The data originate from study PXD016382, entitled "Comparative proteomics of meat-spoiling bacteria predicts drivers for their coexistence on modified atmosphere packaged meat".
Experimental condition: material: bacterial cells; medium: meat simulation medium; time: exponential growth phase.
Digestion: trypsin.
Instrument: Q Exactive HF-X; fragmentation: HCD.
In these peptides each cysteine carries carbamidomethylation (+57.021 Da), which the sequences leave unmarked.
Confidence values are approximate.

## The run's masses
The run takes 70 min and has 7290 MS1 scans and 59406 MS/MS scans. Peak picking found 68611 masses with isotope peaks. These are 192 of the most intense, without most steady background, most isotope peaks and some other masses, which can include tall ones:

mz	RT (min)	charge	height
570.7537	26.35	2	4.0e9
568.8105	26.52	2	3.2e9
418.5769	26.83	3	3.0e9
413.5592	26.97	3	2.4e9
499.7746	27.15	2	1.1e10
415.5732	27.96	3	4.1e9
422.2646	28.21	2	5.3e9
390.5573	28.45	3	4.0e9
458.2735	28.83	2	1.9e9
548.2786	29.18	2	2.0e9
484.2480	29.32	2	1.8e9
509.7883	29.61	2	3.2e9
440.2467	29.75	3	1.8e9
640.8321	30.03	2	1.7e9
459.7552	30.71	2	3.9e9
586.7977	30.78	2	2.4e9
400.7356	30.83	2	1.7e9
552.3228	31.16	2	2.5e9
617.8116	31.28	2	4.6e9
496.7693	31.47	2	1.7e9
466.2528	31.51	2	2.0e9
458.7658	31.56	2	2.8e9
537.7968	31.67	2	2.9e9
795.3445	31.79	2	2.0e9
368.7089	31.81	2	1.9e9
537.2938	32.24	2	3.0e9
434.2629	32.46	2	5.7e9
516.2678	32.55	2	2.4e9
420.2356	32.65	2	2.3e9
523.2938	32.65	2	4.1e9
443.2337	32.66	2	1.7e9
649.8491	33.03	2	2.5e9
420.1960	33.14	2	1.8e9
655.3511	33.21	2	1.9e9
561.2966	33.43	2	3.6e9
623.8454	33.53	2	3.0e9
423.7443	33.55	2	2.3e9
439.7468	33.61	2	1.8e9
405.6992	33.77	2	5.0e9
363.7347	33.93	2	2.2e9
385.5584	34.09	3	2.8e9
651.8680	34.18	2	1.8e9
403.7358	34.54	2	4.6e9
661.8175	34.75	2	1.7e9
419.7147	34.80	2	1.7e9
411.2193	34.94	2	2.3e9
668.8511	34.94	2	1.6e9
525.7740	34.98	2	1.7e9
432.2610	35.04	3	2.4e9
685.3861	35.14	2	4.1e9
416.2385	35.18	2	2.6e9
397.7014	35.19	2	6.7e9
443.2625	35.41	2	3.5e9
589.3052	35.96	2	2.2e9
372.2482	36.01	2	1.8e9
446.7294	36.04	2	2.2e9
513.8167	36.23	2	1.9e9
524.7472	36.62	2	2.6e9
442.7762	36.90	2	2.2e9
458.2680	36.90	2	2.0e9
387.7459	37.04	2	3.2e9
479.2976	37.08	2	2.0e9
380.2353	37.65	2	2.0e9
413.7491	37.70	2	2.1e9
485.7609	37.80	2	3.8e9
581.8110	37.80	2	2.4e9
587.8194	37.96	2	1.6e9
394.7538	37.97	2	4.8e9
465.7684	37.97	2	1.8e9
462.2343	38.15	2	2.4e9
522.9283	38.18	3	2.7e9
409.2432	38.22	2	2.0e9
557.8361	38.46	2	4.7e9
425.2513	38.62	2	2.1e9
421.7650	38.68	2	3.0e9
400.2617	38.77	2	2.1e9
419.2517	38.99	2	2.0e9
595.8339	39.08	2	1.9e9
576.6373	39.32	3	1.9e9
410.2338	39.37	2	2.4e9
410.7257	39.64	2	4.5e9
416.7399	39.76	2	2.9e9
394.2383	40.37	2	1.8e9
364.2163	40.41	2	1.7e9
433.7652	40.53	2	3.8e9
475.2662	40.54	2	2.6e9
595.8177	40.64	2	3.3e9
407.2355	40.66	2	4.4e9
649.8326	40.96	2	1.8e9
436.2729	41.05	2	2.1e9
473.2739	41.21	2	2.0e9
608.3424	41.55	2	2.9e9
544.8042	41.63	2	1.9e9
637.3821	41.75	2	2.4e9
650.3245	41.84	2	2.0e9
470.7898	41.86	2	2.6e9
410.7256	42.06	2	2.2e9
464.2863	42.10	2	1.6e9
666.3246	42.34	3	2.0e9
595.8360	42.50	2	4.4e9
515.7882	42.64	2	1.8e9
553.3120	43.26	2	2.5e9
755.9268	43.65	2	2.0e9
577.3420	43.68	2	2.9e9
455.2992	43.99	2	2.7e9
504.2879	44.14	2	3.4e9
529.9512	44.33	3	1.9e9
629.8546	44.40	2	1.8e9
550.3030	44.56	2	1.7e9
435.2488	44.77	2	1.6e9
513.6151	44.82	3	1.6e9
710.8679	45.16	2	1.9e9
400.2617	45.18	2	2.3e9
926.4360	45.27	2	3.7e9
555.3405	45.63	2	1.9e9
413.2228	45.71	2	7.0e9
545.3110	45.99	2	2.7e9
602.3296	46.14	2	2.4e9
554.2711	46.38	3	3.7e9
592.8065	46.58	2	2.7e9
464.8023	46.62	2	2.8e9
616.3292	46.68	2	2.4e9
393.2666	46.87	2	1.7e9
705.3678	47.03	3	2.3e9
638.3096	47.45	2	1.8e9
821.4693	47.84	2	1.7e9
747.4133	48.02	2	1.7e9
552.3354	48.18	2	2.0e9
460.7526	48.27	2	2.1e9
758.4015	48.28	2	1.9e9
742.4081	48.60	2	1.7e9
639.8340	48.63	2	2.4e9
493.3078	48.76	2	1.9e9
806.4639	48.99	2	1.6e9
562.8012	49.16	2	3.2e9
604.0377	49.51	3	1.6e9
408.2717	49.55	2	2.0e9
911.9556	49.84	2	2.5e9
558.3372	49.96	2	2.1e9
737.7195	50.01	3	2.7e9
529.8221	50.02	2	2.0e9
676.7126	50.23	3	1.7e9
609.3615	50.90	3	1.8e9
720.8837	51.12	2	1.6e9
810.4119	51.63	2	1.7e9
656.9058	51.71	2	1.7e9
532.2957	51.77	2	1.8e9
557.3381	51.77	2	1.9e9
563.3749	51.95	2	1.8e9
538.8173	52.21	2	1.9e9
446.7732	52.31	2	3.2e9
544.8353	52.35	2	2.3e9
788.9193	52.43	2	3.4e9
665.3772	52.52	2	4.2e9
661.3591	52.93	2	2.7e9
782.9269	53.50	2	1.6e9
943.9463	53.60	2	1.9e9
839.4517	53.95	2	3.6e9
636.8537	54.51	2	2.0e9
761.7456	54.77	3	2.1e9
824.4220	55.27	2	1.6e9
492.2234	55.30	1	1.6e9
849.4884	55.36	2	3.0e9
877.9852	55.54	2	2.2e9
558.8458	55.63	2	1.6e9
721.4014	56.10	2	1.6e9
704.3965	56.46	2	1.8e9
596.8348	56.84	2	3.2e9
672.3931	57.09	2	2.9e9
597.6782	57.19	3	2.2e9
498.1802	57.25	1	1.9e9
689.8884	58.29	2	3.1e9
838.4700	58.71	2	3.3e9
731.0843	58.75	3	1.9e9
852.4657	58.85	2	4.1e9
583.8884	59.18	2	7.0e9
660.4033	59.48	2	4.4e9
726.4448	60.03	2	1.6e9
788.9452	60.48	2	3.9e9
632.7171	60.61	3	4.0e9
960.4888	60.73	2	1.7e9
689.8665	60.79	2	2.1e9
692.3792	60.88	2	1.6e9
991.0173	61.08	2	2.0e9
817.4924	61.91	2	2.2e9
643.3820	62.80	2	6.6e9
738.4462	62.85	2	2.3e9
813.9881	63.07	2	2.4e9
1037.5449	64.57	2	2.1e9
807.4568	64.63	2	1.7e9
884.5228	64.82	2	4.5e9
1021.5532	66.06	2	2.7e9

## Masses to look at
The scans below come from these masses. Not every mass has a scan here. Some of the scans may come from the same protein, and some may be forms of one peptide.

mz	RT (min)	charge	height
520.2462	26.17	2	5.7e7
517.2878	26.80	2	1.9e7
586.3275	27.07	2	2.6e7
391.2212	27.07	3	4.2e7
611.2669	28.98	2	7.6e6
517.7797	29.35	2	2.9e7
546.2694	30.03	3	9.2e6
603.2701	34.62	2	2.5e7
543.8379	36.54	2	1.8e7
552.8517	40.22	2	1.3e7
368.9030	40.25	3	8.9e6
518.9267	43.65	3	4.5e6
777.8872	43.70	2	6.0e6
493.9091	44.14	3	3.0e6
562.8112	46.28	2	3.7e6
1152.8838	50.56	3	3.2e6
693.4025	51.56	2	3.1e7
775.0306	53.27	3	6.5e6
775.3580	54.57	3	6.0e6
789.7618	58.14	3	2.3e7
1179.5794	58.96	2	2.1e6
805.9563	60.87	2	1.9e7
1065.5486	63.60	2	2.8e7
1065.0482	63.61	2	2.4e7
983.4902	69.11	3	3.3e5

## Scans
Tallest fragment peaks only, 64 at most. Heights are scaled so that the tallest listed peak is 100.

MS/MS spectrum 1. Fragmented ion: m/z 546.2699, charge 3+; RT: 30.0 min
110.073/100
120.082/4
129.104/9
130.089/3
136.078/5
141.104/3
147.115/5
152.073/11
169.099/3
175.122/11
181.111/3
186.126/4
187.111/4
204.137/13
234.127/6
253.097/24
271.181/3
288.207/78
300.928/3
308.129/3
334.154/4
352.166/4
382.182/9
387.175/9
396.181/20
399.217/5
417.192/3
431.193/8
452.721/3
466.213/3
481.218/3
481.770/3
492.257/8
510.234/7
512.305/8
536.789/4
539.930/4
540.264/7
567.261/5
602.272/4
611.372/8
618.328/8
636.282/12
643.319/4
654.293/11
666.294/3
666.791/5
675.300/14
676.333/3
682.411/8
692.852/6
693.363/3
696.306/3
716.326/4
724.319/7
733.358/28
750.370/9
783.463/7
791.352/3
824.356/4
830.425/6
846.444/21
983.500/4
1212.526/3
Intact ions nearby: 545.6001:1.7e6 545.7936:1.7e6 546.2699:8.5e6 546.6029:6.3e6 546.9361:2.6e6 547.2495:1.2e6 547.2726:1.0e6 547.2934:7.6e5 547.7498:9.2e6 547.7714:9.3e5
Best hit: HDVNTSHLDNTDLR (very strong, 99%)
Protein: Peptide ABC transporter substrate-binding protein (CNY62_04355, A0A1D2LU74)
Assigned peaks: y1 (175.122) | y2 (288.207) | y5 (618.328) | y6 (733.358) | y7 (846.444) | y8 (983.500) | y8^2 (492.257) | y11^2 (643.319) | y12^2 (692.852) | y13^2 (750.370) | b2 (253.097) | b3 (352.166) | b4 (466.213) | b5 (567.261) | b6 (654.293) | b7 (791.352) | b7^2 (396.181) | b8^2 (452.721) | b9^2 (510.234) | b12^2 (675.300) | y2-NH3 (271.181) | y6-NH3 (716.326) | b3-H2O (334.154) | b6-H2O (636.282) | b7-H2O^2 (387.175) | b12-H2O^2 (666.294) | b12-NH3^2 (666.791) | prec-H2O^3 (540.264) | imm(H) (110.073)

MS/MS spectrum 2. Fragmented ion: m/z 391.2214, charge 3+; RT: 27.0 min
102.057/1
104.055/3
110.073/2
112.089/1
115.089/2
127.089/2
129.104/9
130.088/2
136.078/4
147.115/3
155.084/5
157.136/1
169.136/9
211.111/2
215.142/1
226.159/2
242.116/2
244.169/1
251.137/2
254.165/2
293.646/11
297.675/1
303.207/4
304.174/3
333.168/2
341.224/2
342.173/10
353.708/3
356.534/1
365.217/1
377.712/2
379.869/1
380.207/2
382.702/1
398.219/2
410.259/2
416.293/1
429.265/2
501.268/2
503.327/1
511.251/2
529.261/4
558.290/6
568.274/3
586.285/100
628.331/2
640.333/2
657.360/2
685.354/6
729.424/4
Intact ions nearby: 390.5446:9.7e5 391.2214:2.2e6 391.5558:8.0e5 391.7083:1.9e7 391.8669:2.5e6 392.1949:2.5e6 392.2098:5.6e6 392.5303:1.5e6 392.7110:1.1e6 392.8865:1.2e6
Best hit: NEAKPESLGVK (strong, 90%)
Protein: Peptide ABC transporter substrate-binding protein (CNY62_04355, A0A1D2LU74)
Assigned peaks: y1 (147.115) | y3 (303.207) | y4 (416.293) | y5 (503.327) | y7 (729.424) | y7^2 (365.217) | y8^2 (429.265) | y1-H2O (129.104) | y1-NH3 (130.088) | imm(E) (102.057)

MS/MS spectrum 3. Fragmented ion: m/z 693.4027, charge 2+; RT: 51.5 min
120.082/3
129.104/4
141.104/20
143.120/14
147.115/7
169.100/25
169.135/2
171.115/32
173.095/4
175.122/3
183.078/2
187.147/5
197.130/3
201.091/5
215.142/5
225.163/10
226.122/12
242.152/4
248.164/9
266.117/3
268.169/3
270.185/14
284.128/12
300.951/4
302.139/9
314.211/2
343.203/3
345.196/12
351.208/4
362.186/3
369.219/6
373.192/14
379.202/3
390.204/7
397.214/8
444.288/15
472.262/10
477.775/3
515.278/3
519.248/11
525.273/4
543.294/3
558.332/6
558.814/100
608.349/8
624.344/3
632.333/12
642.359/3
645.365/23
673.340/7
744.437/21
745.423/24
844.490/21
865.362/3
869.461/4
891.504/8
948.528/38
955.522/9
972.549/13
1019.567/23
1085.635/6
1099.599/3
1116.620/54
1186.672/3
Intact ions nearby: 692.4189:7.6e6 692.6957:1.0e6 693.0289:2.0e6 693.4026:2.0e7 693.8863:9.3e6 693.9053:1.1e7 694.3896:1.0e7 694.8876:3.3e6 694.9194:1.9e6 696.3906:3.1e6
Best hit: GLVPAGFVSNPVTK (very strong, 99%)
Protein: Peptide ABC transporter substrate-binding protein (CNY62_04355, A0A1D2LU74)
Assigned peaks: y1 (147.115) | y2 (248.164) | y4 (444.288) | y5 (558.332) | y6 (645.365) | y7 (744.437) | y8 (891.504) | y9 (948.528) | y10 (1019.567) | y11 (1116.620) | y11^2 (558.814) | y12^2 (608.349) | b2 (171.115) | b3 (270.185) | y1-H2O (129.104) | y11-NH3 (1099.599) | a2 (143.120) | int. PA-CO (141.104) | int. PA (169.100) | int. VP-CO (169.135) | int. VP (197.130) | int. PAG (226.122) | int. VPA (268.169) | int. PAGF (373.192) | int. PAGFV (472.262) | imm(F) (120.082)
Probably co-isolated: EATLQVLIENEK (2+, m/z 693.89): b2 (201.091) | b3 (302.139) | y3 (390.204) | y4 (519.248) | y5 (632.333) | b6 (642.359) | y6 (745.423) | y7 (844.490) | y8 (972.549) | y9 (1085.635)

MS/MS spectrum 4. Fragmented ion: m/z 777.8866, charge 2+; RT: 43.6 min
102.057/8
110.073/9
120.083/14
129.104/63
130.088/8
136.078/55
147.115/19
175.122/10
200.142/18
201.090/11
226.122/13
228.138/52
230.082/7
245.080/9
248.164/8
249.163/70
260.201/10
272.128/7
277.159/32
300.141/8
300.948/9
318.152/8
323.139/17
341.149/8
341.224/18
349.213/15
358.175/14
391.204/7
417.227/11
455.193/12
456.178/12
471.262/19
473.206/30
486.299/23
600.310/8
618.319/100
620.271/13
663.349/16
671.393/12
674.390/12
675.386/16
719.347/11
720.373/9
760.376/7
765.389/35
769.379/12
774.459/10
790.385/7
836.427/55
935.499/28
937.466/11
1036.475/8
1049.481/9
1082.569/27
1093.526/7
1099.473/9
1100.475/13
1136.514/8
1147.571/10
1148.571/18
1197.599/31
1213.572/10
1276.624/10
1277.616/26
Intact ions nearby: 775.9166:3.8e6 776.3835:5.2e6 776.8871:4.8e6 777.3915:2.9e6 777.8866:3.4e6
Best hit: DNKDFVAFPGDTTK (very strong, 99%)
Protein: Peptide ABC transporter substrate-binding protein (CNY62_04355, A0A1D2LU74)
Assigned peaks: y1 (147.115) | y2 (248.164) | y3 (349.213) | y6 (618.319) | y7 (765.389) | y8 (836.427) | y9 (935.499) | y10 (1082.569) | y11 (1197.599) | y12^2 (663.349) | y13^2 (720.373) | b2 (230.082) | b3 (358.175) | b4 (473.206) | b5 (620.271) | b6 (719.347) | b7 (790.385) | y1-H2O (129.104) | y1-NH3 (130.088) | y6-H2O (600.310) | b3-NH3 (341.149) | b4-H2O (455.193) | b4-NH3 (456.178) | prec-NH3^2 (769.379) | int. KDF (391.204) | imm(F) (120.083)

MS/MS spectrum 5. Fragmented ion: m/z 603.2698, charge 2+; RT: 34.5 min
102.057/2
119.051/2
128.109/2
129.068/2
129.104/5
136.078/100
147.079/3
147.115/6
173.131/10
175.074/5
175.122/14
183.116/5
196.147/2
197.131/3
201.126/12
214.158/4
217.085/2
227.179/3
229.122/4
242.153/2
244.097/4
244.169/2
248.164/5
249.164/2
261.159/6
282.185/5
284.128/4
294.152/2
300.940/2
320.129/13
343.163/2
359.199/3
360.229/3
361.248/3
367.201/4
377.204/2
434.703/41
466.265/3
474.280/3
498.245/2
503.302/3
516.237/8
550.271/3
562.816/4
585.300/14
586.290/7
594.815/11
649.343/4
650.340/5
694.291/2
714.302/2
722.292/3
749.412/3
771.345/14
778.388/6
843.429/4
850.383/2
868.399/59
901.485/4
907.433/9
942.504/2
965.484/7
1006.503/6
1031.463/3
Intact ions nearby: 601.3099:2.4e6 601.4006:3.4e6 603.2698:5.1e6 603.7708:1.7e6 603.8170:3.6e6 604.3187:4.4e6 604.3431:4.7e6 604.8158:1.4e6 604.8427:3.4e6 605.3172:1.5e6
Best hit: SSYPGESMGYK (very strong, 99%)
Protein: Peptide ABC transporter substrate-binding protein (CNY62_04355, A0A1D2LU74)
Assigned peaks: y1 (147.115) | y3 (367.201) | y4 (498.245) | y7 (771.345) | y8 (868.399) | y8^2 (434.703) | y9 (1031.463) | y9^2 (516.237) | b2 (175.074) | y1-H2O (129.104) | y8-H2O (850.383) | b3-H2O (320.129) | a2 (147.079) | int. ES (217.085) | int. PGE (284.128) | imm(E) (102.057) | imm(Y) (136.078)

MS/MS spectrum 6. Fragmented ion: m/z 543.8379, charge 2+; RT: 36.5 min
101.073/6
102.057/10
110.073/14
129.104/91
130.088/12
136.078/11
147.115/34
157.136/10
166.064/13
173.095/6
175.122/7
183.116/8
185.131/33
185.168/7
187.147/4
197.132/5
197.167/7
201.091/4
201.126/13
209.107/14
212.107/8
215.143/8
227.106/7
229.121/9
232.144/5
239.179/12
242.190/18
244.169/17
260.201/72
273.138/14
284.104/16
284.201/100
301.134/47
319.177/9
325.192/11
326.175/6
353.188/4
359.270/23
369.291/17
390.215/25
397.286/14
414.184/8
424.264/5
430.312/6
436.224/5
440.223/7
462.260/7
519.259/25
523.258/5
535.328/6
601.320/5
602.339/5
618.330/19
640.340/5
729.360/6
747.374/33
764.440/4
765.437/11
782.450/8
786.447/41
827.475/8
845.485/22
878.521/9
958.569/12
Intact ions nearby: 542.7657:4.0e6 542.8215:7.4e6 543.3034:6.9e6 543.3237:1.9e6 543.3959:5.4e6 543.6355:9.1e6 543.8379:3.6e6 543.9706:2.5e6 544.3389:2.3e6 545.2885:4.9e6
Best hit: KLSGVNVEIK (very strong, 99%)
Protein: Peptide ABC transporter substrate-binding protein (CNY62_04355, A0A1D2LU74)
Assigned peaks: y1 (147.115) | y2 (260.201) | y8 (845.485) | y9 (958.569) | b2 (242.190) | b8 (827.475) | y1-H2O (129.104) | y1-NH3 (130.088) | prec-NH3^2 (535.328) | imm(E) (102.057)

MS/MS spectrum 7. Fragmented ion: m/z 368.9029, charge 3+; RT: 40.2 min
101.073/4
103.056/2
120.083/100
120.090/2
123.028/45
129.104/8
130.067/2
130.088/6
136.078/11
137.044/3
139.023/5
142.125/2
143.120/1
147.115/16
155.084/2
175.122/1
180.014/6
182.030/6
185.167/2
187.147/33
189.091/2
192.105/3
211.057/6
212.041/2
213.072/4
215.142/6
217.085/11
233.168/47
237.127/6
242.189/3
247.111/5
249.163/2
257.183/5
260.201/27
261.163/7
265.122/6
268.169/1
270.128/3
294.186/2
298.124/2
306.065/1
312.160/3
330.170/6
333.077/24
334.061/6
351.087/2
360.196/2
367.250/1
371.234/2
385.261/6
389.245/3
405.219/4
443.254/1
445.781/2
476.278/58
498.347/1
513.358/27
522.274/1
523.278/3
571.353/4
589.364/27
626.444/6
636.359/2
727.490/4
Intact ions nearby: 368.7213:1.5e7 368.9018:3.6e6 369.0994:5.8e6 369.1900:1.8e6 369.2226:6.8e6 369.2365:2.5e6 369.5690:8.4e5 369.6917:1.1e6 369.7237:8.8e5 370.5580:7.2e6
Best hit: TIYTIPIRK (strong, 95%)
Protein: Peptide ABC transporter substrate-binding protein (CNY62_04355, A0A1D2LU74)
Assigned peaks: y1 (147.115) | y4 (513.358) | y4^2 (257.183) | y5 (626.444) | y6 (727.490) | y7^2 (445.781) | b2 (215.142) | y1-H2O (129.104) | y1-NH3 (130.088) | b3-H2O (360.196) | a2 (187.147) | imm(Y) (136.078)

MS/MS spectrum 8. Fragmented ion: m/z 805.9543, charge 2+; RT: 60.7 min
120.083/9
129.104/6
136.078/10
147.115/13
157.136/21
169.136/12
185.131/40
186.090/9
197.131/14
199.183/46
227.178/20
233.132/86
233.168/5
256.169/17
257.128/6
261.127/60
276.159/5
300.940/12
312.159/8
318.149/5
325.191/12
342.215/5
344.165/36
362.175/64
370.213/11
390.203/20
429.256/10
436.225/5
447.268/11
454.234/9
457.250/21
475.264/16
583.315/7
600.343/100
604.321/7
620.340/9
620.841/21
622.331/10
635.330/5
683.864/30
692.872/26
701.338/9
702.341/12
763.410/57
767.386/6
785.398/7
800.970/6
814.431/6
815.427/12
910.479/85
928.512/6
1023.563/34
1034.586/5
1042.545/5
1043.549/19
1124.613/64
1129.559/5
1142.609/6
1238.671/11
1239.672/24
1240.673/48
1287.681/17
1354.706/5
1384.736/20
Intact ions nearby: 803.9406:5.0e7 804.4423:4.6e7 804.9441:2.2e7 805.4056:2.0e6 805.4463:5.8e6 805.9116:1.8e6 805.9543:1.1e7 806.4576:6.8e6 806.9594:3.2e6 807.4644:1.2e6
Best hit: LLPYTIFYPINEK (very strong, 99%)
Protein: Peptide ABC transporter substrate-binding protein (CNY62_04355, A0A1D2LU74)
Assigned peaks: y1 (147.115) | y2 (276.159) | y3 (390.203) | y5 (600.343) | y6 (763.410) | y7 (910.479) | y8 (1023.563) | y9 (1124.613) | y10 (1287.681) | y11 (1384.736) | y11^2 (692.872) | b2 (227.178) | y1-H2O (129.104) | y5-NH3 (583.315) | y11-H2O^2 (683.864) | a2 (199.183) | int. PY-CO (233.132) | int. PY (261.127) | int. PIN (325.191) | int. PYT-H2O (344.165) | int. PYT (362.175) | int. PINE (454.234) | int. LPYT (475.264) | int. PYTIF (622.331) | int. PYTIFY (785.398) | imm(F) (120.083) | imm(Y) (136.078)

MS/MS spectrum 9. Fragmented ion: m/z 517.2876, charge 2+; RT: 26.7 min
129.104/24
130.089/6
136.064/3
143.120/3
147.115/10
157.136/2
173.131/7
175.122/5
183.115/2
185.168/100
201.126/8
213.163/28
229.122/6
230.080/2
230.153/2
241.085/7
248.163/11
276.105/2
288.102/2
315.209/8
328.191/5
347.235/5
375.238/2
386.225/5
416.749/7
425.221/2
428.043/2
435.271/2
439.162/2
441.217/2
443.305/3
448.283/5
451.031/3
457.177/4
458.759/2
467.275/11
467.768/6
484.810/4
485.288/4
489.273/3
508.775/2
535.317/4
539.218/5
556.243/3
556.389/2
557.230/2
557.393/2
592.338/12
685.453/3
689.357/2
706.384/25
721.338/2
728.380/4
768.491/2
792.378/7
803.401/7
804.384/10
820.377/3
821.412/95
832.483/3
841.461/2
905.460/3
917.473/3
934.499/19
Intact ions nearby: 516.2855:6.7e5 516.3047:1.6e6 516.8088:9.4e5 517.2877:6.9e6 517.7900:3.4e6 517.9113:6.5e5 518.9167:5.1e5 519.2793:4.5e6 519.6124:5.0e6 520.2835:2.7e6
Best hit: VLDNGSTVTK (very strong, 99%)
Protein: Peptide ABC transporter substrate-binding protein (CNY62_04355, A0A1D2LU74)
Assigned peaks: y1 (147.115) | y2 (248.163) | y3 (347.235) | y4 (448.283) | y5 (535.317) | y6 (592.338) | y7 (706.384) | y8 (821.412) | y9 (934.499) | b2 (213.163) | b3 (328.191) | y1-H2O (129.104) | y1-NH3 (130.089) | y2-H2O (230.153) | y7-NH3 (689.357) | y8-H2O (803.401) | y8-NH3 (804.384) | y9-NH3 (917.473) | a2 (185.168) | prec-NH3^2 (508.775) | int. TV-CO (173.131) | int. TV-H2O (183.115) | int. TV (201.126) | int. LD (229.122) | int. DN (230.080)

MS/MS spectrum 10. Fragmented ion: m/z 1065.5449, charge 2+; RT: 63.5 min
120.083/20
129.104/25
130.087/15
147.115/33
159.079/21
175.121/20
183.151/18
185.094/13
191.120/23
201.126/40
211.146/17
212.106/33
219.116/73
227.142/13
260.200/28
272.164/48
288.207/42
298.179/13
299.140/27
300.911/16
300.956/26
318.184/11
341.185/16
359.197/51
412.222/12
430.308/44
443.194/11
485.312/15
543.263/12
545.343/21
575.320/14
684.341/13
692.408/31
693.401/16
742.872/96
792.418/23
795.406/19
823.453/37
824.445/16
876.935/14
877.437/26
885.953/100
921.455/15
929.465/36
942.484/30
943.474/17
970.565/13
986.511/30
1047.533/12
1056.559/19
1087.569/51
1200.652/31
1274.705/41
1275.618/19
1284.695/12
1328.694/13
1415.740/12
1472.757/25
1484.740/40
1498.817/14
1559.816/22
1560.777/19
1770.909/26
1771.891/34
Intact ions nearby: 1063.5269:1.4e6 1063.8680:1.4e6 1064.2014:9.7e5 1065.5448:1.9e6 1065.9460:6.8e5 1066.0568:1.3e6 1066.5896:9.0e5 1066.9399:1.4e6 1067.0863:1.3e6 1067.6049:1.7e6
Best hit: SAISPNSGSQLTYMFDGLLK isolated at M+1 (strong, 90%)
Protein: Peptide ABC transporter substrate-binding protein (CNY62_04355, A0A1D2LU74)
Assigned peaks: y1 (147.115) | y2 (260.200) | y4 (430.308) | y5 (545.343) | y6 (692.408) | y7 (823.453) | y8 (986.511) | y9 (1087.569) | y10 (1200.652) | y11 (1328.694) | y12 (1415.740) | y13 (1472.757) | y14 (1559.816) | y16 (1770.909) | y16^2 (885.953) | y17^2 (929.465) | b2 (159.079) | b3 (272.164) | b4 (359.197) | y1-H2O (129.104) | y1-NH3 (130.087) | y16-H2O^2 (876.935) | y16-NH3^2 (877.437) | b4-H2O (341.185) | int. SP (185.094) | int. IS (201.126) | int. PN (212.106) | int. ISP (298.179) | int. SPN (299.140) | int. ISPN (412.222) | int. PNSGS (443.194) | imm(F) (120.083)

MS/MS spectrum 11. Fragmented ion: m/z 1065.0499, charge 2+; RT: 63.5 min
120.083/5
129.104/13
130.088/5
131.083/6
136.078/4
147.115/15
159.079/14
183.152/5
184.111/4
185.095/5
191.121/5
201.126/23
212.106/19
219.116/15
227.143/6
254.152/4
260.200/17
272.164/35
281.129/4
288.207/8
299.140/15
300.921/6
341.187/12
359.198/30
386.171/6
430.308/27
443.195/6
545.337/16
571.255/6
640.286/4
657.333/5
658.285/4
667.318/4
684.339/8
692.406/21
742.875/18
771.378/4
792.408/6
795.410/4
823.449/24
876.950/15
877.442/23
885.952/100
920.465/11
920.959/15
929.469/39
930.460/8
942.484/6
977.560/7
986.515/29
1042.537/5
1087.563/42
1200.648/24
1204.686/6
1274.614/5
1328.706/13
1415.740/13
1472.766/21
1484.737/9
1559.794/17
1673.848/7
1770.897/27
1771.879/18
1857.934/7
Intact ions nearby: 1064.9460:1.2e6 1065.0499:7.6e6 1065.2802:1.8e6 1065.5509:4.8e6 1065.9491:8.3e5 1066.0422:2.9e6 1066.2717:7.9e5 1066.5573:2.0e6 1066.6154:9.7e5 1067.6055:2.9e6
Best hit: SAISPNSGSQLTYMFDGLLK (very strong, 99%)
Protein: Peptide ABC transporter substrate-binding protein (CNY62_04355, A0A1D2LU74)
Assigned peaks: y1 (147.115) | y2 (260.200) | y4 (430.308) | y5 (545.337) | y6 (692.406) | y7 (823.449) | y8 (986.515) | y9 (1087.563) | y10 (1200.648) | y11 (1328.706) | y12 (1415.740) | y13 (1472.766) | y14 (1559.794) | y15 (1673.848) | y16 (1770.897) | y16^2 (885.952) | y17 (1857.934) | y17^2 (929.469) | b2 (159.079) | b3 (272.164) | b4 (359.198) | b7 (657.333) | b11 (1042.537) | y1-H2O (129.104) | y1-NH3 (130.088) | y16-H2O^2 (876.950) | y16-NH3^2 (877.442) | y17-H2O^2 (920.465) | y17-NH3^2 (920.959) | b3-H2O (254.152) | b4-H2O (341.187) | a2 (131.083) | int. PN-CO (184.111) | int. SP (185.095) | int. IS (201.126) | int. PN (212.106) | int. SPN-H2O (281.129) | int. SPN (299.140) | int. SPNS (386.171) | int. PNSGS (443.195) | int. PNSGSQ (571.255) | imm(F) (120.083) | imm(Y) (136.078)

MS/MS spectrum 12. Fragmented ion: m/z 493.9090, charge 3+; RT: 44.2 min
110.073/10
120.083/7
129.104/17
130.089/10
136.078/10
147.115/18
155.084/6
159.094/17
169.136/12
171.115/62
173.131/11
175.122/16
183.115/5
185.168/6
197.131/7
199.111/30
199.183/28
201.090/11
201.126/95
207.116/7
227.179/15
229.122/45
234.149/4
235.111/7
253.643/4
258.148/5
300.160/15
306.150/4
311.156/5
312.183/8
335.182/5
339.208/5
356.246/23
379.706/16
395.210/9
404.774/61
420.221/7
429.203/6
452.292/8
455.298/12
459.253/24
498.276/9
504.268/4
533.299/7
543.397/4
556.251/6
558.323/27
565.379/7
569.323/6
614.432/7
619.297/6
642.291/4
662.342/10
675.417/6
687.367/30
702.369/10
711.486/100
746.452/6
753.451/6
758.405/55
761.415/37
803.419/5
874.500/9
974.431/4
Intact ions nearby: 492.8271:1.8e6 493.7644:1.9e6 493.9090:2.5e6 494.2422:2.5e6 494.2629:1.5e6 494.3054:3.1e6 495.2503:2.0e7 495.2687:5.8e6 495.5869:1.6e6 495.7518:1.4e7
Best hit: PVTAHDFEYSWK (moderate, 65%)
Protein: Peptide ABC transporter substrate-binding protein (CNY62_04355, A0A1D2LU74), if the peptide is right
Assigned peaks: y1 (147.115) | y3 (420.221) | y7 (974.431) | y8^2 (556.251) | y10^2 (642.291) | b2 (197.131) | b5^2 (253.643) | b6^2 (311.156) | y1-H2O (129.104) | y1-NH3 (130.089) | a2 (169.136) | imm(H) (110.073) | imm(F) (120.083) | imm(Y) (136.078) | imm(W) (159.094)

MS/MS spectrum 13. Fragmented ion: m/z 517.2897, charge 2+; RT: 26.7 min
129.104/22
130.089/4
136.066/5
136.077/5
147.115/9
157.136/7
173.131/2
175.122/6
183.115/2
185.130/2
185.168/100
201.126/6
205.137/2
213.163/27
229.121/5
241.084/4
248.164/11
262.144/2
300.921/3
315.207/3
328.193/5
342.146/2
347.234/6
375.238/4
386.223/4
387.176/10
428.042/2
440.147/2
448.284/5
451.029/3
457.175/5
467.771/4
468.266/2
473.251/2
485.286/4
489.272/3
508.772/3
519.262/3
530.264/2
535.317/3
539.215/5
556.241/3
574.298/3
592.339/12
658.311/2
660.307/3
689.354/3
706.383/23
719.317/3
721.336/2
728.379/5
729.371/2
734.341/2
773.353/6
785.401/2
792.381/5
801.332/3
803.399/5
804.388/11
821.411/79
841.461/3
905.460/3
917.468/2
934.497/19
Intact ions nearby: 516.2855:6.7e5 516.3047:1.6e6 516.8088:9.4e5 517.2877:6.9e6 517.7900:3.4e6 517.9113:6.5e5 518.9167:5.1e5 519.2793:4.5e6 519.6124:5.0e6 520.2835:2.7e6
Same precursor as scan 9 and at about the same time. Shared peaks include that scan's y2, y3, y4, y5, y6, y7, y8 and y9.
Best hit: VLDNGSTVTK (very strong, 99%)
Protein: Peptide ABC transporter substrate-binding protein (CNY62_04355, A0A1D2LU74)
Assigned peaks: y1 (147.115) | y2 (248.164) | y3 (347.234) | y4 (448.284) | y5 (535.317) | y6 (592.339) | y7 (706.383) | y8 (821.411) | y9 (934.497) | b2 (213.163) | b3 (328.193) | y1-H2O (129.104) | y1-NH3 (130.089) | y7-NH3 (689.354) | y8-H2O (803.399) | y8-NH3 (804.388) | y9-NH3 (917.468) | a2 (185.168) | prec-NH3^2 (508.772) | int. TV-CO (173.131) | int. TV-H2O (183.115) | int. TV (201.126) | int. LD (229.121)

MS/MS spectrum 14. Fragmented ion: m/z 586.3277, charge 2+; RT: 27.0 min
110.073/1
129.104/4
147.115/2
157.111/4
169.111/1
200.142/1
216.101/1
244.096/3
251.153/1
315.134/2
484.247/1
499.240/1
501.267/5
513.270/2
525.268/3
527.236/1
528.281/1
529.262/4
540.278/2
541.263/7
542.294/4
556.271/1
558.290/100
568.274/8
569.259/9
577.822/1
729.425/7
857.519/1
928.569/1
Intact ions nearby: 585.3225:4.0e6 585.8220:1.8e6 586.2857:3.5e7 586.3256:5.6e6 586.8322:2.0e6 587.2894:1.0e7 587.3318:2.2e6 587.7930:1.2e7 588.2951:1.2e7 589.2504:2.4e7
Best hit: NEAKPESLGVK (strong, 90%)
Protein: Peptide ABC transporter substrate-binding protein (CNY62_04355, A0A1D2LU74)
Assigned peaks: y1 (147.115) | y7 (729.425) | y8 (857.519) | b2 (244.096) | b3 (315.134) | b10^2 (513.270) | y1-H2O (129.104) | a2 (216.101)

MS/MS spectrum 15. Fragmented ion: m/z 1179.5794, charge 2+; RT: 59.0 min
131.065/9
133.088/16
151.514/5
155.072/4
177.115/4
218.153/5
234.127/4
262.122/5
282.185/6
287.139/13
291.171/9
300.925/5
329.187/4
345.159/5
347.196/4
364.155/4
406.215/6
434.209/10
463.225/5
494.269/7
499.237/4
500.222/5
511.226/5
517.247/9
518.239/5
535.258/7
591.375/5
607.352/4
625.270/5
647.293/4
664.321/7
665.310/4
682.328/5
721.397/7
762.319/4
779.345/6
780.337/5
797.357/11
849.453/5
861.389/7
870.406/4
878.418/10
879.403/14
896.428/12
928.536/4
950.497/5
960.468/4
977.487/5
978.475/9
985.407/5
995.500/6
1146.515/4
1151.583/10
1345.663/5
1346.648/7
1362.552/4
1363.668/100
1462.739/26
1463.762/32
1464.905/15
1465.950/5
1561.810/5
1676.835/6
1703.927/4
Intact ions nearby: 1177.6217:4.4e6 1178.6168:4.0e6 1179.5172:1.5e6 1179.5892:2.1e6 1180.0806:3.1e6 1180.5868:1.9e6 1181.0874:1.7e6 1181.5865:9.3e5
Best hit: TANFTFDVVPDSNTGANLFEAK (very strong, 99%)
Protein: Peptide ABC transporter substrate-binding protein (CNY62_04355, A0A1D2LU74)
Assigned peaks: y2 (218.153) | y3 (347.196) | y4 (494.269) | y5 (607.352) | y6 (721.397) | y8 (849.453) | y11 (1151.583) | y13 (1363.668) | y14 (1462.739) | y15 (1561.810) | y16 (1676.835) | b3 (287.139) | b4 (434.209) | b5 (535.258) | b6 (682.328) | b7 (797.357) | b8 (896.428) | b9 (995.500) | y3-H2O (329.187) | y13-H2O (1345.663) | y13-NH3 (1346.648) | b5-H2O (517.247) | b6-H2O (664.321) | b7-H2O (779.345) | b7-NH3 (780.337) | b8-H2O (878.418) | b8-NH3 (879.403) | b9-H2O (977.487) | b9-NH3 (978.475) | a4 (406.215) | int. NF-CO (234.127) | int. NF (262.122) | int. TFD (364.155) | int. TFDV (463.225) | int. FTFD (511.226)

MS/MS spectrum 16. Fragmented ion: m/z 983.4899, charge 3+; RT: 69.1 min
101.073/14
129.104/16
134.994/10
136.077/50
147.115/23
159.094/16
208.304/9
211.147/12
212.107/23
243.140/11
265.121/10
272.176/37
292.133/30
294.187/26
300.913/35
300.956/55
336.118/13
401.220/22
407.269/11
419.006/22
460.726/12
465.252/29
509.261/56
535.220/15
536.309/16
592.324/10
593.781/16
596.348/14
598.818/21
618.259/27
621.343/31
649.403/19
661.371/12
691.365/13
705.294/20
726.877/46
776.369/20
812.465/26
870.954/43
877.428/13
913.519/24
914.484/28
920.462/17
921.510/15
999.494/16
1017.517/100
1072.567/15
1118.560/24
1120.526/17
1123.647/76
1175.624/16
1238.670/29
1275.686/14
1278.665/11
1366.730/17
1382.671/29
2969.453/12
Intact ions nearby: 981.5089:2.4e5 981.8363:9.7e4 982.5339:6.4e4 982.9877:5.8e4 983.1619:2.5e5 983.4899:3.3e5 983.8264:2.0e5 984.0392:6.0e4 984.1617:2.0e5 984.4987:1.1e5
Best hit: GDYQAQLTGWSPNYQDPLTYLEIFK isolated at M+1 (very strong, 99%)
Protein: Peptide ABC transporter substrate-binding protein (CNY62_04355, A0A1D2LU74)
Assigned peaks: y1 (147.115) | y2 (294.187) | y3 (407.269) | y4 (536.309) | y5 (649.403) | y6 (812.465) | y7 (913.519) | y9 (1123.647) | y10 (1238.670) | y11 (1366.730) | y14^2 (870.954) | y15^2 (914.484) | b3 (336.118) | b5 (535.220) | b7 (776.369) | b8 (877.428) | b10 (1120.526) | y1-H2O (129.104) | int. PNYQD (618.259) | imm(Q) (101.073) | imm(Y) (136.077) | imm(W) (159.094)

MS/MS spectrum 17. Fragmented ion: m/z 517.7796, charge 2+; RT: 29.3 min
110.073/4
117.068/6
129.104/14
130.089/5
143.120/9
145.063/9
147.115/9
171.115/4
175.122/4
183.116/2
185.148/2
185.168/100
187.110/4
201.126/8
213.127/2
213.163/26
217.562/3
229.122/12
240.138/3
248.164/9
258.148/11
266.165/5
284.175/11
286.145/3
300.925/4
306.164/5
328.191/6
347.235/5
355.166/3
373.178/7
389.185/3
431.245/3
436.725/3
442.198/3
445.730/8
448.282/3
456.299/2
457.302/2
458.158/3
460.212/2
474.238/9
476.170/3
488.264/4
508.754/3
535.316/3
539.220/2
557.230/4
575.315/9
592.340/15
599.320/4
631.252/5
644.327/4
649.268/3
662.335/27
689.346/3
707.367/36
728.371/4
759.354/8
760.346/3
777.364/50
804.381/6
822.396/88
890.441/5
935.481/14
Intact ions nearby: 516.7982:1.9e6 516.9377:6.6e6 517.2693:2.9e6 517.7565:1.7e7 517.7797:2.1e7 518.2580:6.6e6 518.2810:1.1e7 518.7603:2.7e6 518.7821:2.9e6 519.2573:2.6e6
Compared with scan 13, the neutral mass is about 0.98 Da heavier. Shared peaks include that scan's b2, b3, y1, y2, y3, y4, y5 and y6. Moved by the same mass: that scan's y7 to 707.367, y8 to 822.396, y9 to 935.481.
Best hit: VLDN[Deamidated]GSTVTK (very strong, 99%)
Protein: Peptide ABC transporter substrate-binding protein (CNY62_04355, A0A1D2LU74)
Assigned peaks: y1 (147.115) | y2 (248.164) | y3 (347.235) | y4 (448.282) | y5 (535.316) | y6 (592.340) | y7 (707.367) | y8 (822.396) | y9 (935.481) | b2 (213.163) | b3 (328.191) | y1-H2O (129.104) | y1-NH3 (130.089) | y6-NH3 (575.315) | y8-H2O (804.381) | a2 (185.168) | int. GS-CO (117.068) | int. GS (145.063) | int. TV-H2O (183.116) | int. TV (201.126) | int. LD (229.122)

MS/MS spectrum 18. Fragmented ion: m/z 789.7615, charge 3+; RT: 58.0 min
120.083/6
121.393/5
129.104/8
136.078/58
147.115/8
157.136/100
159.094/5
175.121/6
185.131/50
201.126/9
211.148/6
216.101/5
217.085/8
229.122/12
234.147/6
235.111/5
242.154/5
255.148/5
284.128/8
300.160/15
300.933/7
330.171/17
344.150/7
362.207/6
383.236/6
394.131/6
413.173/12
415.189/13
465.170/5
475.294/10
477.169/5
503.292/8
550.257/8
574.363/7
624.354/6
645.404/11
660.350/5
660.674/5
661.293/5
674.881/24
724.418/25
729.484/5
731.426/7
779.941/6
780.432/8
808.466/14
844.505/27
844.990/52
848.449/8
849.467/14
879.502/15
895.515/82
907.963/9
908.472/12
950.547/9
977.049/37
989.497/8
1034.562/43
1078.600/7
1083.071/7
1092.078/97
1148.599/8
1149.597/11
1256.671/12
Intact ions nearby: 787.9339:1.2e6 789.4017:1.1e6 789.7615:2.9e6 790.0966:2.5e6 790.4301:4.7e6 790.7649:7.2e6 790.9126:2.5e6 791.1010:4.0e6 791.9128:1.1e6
Best hit: ALDDYTLQVTLERPVAYFPR (very strong, 99%)
Protein: Peptide ABC transporter substrate-binding protein (CNY62_04355, A0A1D2LU74)
Assigned peaks: y1 (175.121) | y7 (849.467) | y8^2 (503.292) | y10^2 (624.354) | y11^2 (674.881) | y12^2 (724.418) | y14^2 (844.990) | y15^2 (895.515) | y16^2 (977.049) | y17^2 (1034.562) | y18^2 (1092.078) | b2 (185.131) | b3 (300.160) | b4 (415.189) | y2-NH3 (255.148) | y18-H2O^2 (1083.071) | b6-H2O (661.293) | a2 (157.136) | int. VT (201.126) | int. LD (229.122) | int. AY (235.111) | int. LQ (242.154) | int. LDD (344.150) | int. DDY (394.131) | imm(F) (120.083) | imm(Y) (136.078)

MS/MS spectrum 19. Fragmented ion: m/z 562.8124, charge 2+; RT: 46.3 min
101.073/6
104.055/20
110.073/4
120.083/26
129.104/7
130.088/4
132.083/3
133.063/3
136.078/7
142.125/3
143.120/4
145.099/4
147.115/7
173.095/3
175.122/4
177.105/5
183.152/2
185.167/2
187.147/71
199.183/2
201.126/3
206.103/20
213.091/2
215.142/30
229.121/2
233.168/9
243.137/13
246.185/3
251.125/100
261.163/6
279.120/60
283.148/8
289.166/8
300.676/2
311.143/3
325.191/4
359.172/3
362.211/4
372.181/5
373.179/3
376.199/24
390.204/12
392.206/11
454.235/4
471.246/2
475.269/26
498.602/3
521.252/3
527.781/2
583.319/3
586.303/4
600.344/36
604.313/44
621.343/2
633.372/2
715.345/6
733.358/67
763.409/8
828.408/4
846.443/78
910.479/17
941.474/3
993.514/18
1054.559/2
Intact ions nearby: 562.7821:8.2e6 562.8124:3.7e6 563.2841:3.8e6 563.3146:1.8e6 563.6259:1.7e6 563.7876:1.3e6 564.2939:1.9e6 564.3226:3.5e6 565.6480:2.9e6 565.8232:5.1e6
Relative to scan 8, this peptide measures about 486.28 Da lighter. Shared peaks include that scan's y1, y3, y5, y6 and y7.
Best hit: TIFYPINEK (very strong, 98%)
Protein: Peptide ABC transporter substrate-binding protein (CNY62_04355, A0A1D2LU74)
Assigned peaks: y1 (147.115) | y3 (390.204) | y5 (600.344) | y5^2 (300.676) | y6 (763.409) | y7 (910.479) | b2 (215.142) | b3 (362.211) | y1-H2O (129.104) | y1-NH3 (130.088) | y3-NH3 (373.179) | y5-NH3 (583.319) | a2 (187.147) | int. PIN (325.191) | int. PINE (454.235) | imm(F) (120.083) | imm(Y) (136.078)

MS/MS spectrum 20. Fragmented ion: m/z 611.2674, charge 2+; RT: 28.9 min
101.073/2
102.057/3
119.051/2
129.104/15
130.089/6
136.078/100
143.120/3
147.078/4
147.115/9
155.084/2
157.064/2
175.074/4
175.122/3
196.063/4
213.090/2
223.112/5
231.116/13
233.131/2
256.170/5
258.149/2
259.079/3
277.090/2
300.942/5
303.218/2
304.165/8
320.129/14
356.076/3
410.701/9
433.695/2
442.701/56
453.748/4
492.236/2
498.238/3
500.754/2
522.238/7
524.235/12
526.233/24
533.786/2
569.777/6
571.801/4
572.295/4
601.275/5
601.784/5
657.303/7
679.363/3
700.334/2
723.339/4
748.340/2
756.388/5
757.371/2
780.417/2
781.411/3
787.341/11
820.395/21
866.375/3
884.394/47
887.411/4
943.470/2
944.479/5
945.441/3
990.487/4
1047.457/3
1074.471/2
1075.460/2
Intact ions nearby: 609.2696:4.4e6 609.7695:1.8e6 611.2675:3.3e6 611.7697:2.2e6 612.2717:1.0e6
Compared with scan 5, the neutral mass is about 16.00 Da heavier. The peaks in common include scan 5's b2 and y1. Moved by the same mass, divided by the ion's charge: scan 5's y7 to 787.341, y8 to 884.394, y8^2 to 442.701, y9 to 1047.457, y9^2 to 524.235.
Best hit: SSYPGESM[Oxidation]GYK (very strong, 99%)
Protein: Peptide ABC transporter substrate-binding protein (CNY62_04355, A0A1D2LU74)
Assigned peaks: y1 (147.115) | y5 (601.275) | y7 (787.341) | y8 (884.394) | y8^2 (442.701) | y9 (1047.457) | y9^2 (524.235) | b2 (175.074) | y1-H2O (129.104) | y1-NH3 (130.089) | y7-CH4SO (723.339) | y8-CH4SO (820.395) | y8-CH4SO^2 (410.701) | y8-H2O^2 (433.695) | y9-CH4SO^2 (492.236) | b2-H2O (157.064) | b3-H2O (320.129) | a2 (147.078) | int. PG (155.084) | imm(E) (102.057) | imm(Y) (136.078)

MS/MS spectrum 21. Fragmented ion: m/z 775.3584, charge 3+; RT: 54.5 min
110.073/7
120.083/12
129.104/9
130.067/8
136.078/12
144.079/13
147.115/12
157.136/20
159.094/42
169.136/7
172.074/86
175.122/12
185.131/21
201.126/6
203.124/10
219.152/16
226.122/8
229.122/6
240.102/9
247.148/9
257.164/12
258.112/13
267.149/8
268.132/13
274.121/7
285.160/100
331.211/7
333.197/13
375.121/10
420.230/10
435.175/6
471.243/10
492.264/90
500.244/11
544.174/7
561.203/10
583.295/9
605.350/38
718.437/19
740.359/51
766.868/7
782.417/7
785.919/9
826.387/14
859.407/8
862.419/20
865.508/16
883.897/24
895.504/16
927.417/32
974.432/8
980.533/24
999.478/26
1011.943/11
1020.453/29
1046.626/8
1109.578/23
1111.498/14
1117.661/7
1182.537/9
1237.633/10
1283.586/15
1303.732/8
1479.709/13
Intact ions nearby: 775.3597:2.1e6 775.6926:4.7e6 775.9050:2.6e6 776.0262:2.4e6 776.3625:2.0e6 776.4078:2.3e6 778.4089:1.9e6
Best hit: NGIWSN[Deamidated]GDPVTAHDFEYSWK (very strong, 99%)
Protein: Peptide ABC transporter substrate-binding protein (CNY62_04355, A0A1D2LU74)
Assigned peaks: y1 (147.115) | y2 (333.197) | y3 (420.230) | y4 (583.295) | y6 (859.407) | y7 (974.432) | y8 (1111.498) | y9 (1182.537) | y10 (1283.586) | y12 (1479.709) | y12^2 (740.359) | y14^2 (826.387) | y15^2 (883.897) | y16^2 (927.417) | y17^2 (1020.453) | b2 (172.074) | b3 (285.160) | b4 (471.243) | y1-H2O (129.104) | y17-NH3^2 (1011.943) | b3-H2O (267.149) | b3-NH3 (268.132) | a2 (144.079) | a3 (257.164) | int. VT (201.126) | int. WS (274.121) | int. SN[Deamidated]GD (375.121) | imm(H) (110.073) | imm(F) (120.083) | imm(Y) (136.078) | imm(W) (159.094)

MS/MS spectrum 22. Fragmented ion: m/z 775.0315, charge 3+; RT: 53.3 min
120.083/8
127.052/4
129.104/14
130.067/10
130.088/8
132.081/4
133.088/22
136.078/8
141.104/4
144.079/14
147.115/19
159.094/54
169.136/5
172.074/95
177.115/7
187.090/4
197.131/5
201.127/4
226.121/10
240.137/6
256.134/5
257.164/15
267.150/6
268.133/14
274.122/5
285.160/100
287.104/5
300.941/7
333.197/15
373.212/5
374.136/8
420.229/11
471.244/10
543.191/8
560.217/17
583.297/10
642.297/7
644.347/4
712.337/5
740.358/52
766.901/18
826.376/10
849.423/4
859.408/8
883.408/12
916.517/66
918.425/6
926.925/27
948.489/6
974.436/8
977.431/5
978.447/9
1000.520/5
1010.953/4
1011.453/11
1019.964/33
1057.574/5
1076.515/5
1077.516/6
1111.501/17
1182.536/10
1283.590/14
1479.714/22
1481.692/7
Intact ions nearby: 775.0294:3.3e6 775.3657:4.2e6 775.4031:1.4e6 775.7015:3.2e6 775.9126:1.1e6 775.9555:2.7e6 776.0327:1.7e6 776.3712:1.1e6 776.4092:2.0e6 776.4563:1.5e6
Relative to scan 21, this peptide measures about 0.98 Da lighter. Shared peaks include that scan's y6, y7, y8, y9, y10, y12, y12^2 and y14^2. Moved by the same mass, divided by the ion's charge: that scan's y15^2 to 883.408, y16^2 to 926.925, y17^2 to 1019.964.
Best hit: NGIWSNGDPVTAHDFEYSWK (very strong, 99%)
Protein: Peptide ABC transporter substrate-binding protein (CNY62_04355, A0A1D2LU74)
Assigned peaks: y1 (147.115) | y2 (333.197) | y3 (420.229) | y4 (583.297) | y5 (712.337) | y6 (859.408) | y7 (974.436) | y8 (1111.501) | y9 (1182.536) | y10 (1283.590) | y10^2 (642.297) | y12 (1479.714) | y12^2 (740.358) | y14^2 (826.376) | y15^2 (883.408) | y16^2 (926.925) | y17^2 (1019.964) | y18^2 (1076.515) | b2 (172.074) | b3 (285.160) | b4 (471.244) | y1-H2O (129.104) | y1-NH3 (130.088) | y17-H2O^2 (1010.953) | y17-NH3^2 (1011.453) | b3-H2O (267.150) | b3-NH3 (268.133) | a2 (144.079) | a3 (257.164) | int. PV-CO (169.136) | int. PV (197.131) | int. VT (201.127) | int. WS (274.122) | int. NGD (287.104) | int. SNGD (374.136) | imm(F) (120.083) | imm(Y) (136.078) | imm(W) (159.094)

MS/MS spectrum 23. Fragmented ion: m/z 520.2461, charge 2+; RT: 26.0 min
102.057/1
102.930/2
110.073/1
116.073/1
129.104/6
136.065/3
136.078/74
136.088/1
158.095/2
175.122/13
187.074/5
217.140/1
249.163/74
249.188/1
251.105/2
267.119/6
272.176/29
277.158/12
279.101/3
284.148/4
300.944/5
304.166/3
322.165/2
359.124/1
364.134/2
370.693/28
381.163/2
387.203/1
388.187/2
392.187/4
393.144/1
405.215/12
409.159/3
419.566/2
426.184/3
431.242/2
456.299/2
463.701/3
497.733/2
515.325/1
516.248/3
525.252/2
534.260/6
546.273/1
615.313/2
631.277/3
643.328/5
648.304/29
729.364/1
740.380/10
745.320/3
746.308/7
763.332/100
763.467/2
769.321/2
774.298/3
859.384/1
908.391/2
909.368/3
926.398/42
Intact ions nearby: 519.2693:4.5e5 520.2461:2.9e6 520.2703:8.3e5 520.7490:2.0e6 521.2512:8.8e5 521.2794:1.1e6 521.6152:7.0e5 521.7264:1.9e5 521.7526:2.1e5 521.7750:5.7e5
Best hit: LYDNETER (very strong, 99%)
Protein: Peptide ABC transporter substrate-binding protein (CNY62_04355, A0A1D2LU74)
Assigned peaks: y1 (175.122) | y2 (304.166) | y3 (405.215) | y4 (534.260) | y5 (648.304) | y6 (763.332) | y7 (926.398) | y7^2 (463.701) | b2 (277.158) | b3 (392.187) | y1-NH3 (158.095) | y3-H2O (387.203) | y3-NH3 (388.187) | y4-H2O (516.248) | y5-NH3 (631.277) | y6-H2O (745.320) | y6-NH3 (746.308) | y7-H2O (908.391) | y7-NH3 (909.368) | a2 (249.163) | int. YD-CO (251.105) | int. YD (279.101) | int. DNE (359.124) | int. YDN (393.144) | imm(E) (102.057) | imm(Y) (136.078)

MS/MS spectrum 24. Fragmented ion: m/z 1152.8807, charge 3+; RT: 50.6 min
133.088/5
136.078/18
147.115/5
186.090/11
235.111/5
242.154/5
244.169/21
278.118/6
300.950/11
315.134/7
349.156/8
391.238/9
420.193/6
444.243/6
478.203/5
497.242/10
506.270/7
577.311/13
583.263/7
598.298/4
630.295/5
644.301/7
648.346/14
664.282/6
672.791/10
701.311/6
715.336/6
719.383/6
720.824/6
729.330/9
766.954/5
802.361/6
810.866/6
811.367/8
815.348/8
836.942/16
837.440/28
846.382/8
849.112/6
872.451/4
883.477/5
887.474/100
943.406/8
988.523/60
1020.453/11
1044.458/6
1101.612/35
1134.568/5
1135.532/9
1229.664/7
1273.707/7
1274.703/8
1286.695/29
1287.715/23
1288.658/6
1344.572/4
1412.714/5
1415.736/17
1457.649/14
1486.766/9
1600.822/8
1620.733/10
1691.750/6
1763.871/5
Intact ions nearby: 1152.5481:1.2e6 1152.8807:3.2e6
Best hit: SSM[Oxidation]EHLNQTNEGLYAYNAEGQLTPAAAADFPK isolated at M+2 (strong, 95%)
Protein: Peptide ABC transporter substrate-binding protein (CNY62_04355, A0A1D2LU74)
Assigned peaks: y1 (147.115) | y2 (244.169) | y3 (391.238) | y4 (506.270) | y5 (577.311) | y6 (648.346) | y7 (719.383) | y9 (887.474) | y9^2 (444.243) | y10 (988.523) | y11 (1101.612) | y12 (1229.664) | y13 (1286.695) | y14 (1415.736) | y15 (1486.766) | y16 (1600.822) | y17 (1763.871) | b6 (701.311) | b7 (815.348) | b8 (943.406) | b9 (1044.458) | b12 (1344.572) | b12^2 (672.791) | b13 (1457.649) | b13^2 (729.330) | b14 (1620.733) | b14^2 (810.866) | b15 (1691.750) | b15^2 (846.382) | b18^2 (1020.453) | b12-NH3^2 (664.282) | b13-NH3^2 (720.824) | b14-NH3^2 (802.361) | int. NA (186.090) | int. YA (235.111) | int. QL (242.154) | int. YN (278.118) | int. NAE (315.134) | int. AYN (349.156) | int. AYNA (420.193) | int. YNAE (478.203) | int. PAAAAD (497.242) | imm(Y) (136.078) | b14^2+i (811.367)

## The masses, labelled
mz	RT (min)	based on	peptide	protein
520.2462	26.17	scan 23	LYDNETER	Peptide ABC transporter substrate-binding protein (A0A1D2LU74)
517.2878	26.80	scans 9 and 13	VLDNGSTVTK	Peptide ABC transporter substrate-binding protein (A0A1D2LU74)
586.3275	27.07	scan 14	NEAKPESLGVK	Peptide ABC transporter substrate-binding protein (A0A1D2LU74)
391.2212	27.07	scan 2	NEAKPESLGVK	Peptide ABC transporter substrate-binding protein (A0A1D2LU74)
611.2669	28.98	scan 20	SSYPGESM[Oxidation]GYK	Peptide ABC transporter substrate-binding protein (A0A1D2LU74)
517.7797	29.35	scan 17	VLDN[Deamidated]GSTVTK	Peptide ABC transporter substrate-binding protein (A0A1D2LU74)
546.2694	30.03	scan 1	HDVNTSHLDNTDLR	Peptide ABC transporter substrate-binding protein (A0A1D2LU74)
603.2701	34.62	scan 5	SSYPGESMGYK	Peptide ABC transporter substrate-binding protein (A0A1D2LU74)
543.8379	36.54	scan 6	KLSGVNVEIK	Peptide ABC transporter substrate-binding protein (A0A1D2LU74)
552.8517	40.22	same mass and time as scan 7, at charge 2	TIYTIPIRK	Peptide ABC transporter substrate-binding protein (A0A1D2LU74)
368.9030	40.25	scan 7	TIYTIPIRK	Peptide ABC transporter substrate-binding protein (A0A1D2LU74)
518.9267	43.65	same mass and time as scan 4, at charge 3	DNKDFVAFPGDTTK	Peptide ABC transporter substrate-binding protein (A0A1D2LU74)
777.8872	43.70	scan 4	DNKDFVAFPGDTTK	Peptide ABC transporter substrate-binding protein (A0A1D2LU74)
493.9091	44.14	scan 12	PVTAHDFEYSWK (uncertain)	Peptide ABC transporter substrate-binding protein (A0A1D2LU74), if the peptide is right
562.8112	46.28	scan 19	TIFYPINEK	Peptide ABC transporter substrate-binding protein (A0A1D2LU74)
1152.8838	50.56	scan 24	SSM[Oxidation]EHLNQTNEGLYAYNAEGQLTPAAAADFPK isolated at M+2	Peptide ABC transporter substrate-binding protein (A0A1D2LU74)
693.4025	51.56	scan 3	GLVPAGFVSNPVTK	Peptide ABC transporter substrate-binding protein (A0A1D2LU74)
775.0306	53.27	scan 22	NGIWSNGDPVTAHDFEYSWK	Peptide ABC transporter substrate-binding protein (A0A1D2LU74)
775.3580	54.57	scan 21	NGIWSN[Deamidated]GDPVTAHDFEYSWK	Peptide ABC transporter substrate-binding protein (A0A1D2LU74)
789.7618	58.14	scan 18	ALDDYTLQVTLERPVAYFPR	Peptide ABC transporter substrate-binding protein (A0A1D2LU74)
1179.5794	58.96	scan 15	TANFTFDVVPDSNTGANLFEAK	Peptide ABC transporter substrate-binding protein (A0A1D2LU74)
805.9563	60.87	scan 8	LLPYTIFYPINEK	Peptide ABC transporter substrate-binding protein (A0A1D2LU74)
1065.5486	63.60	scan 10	SAISPNSGSQLTYMFDGLLK isolated at M+1	Peptide ABC transporter substrate-binding protein (A0A1D2LU74)
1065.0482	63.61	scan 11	SAISPNSGSQLTYMFDGLLK	Peptide ABC transporter substrate-binding protein (A0A1D2LU74)
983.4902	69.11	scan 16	GDYQAQLTGWSPNYQDPLTYLEIFK isolated at M+1	Peptide ABC transporter substrate-binding protein (A0A1D2LU74)

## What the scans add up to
- Scans 1, 2, 3, 4, 5, 6, 7, 8, 9, 10, 11, 13, 14, 15, 16, 17, 18, 19, 20, 21, 22, 23 and 24: 17 peptides of Peptide ABC transporter substrate-binding protein (CNY62_04355, A0A1D2LU74). These scans cover residues 65-96, 102-150, 158-201, 251-272, 289-302, 310-323, 339-362, 422-431, 445-480 and 495-502 of its 556 residues. Scan 12 may belong here too.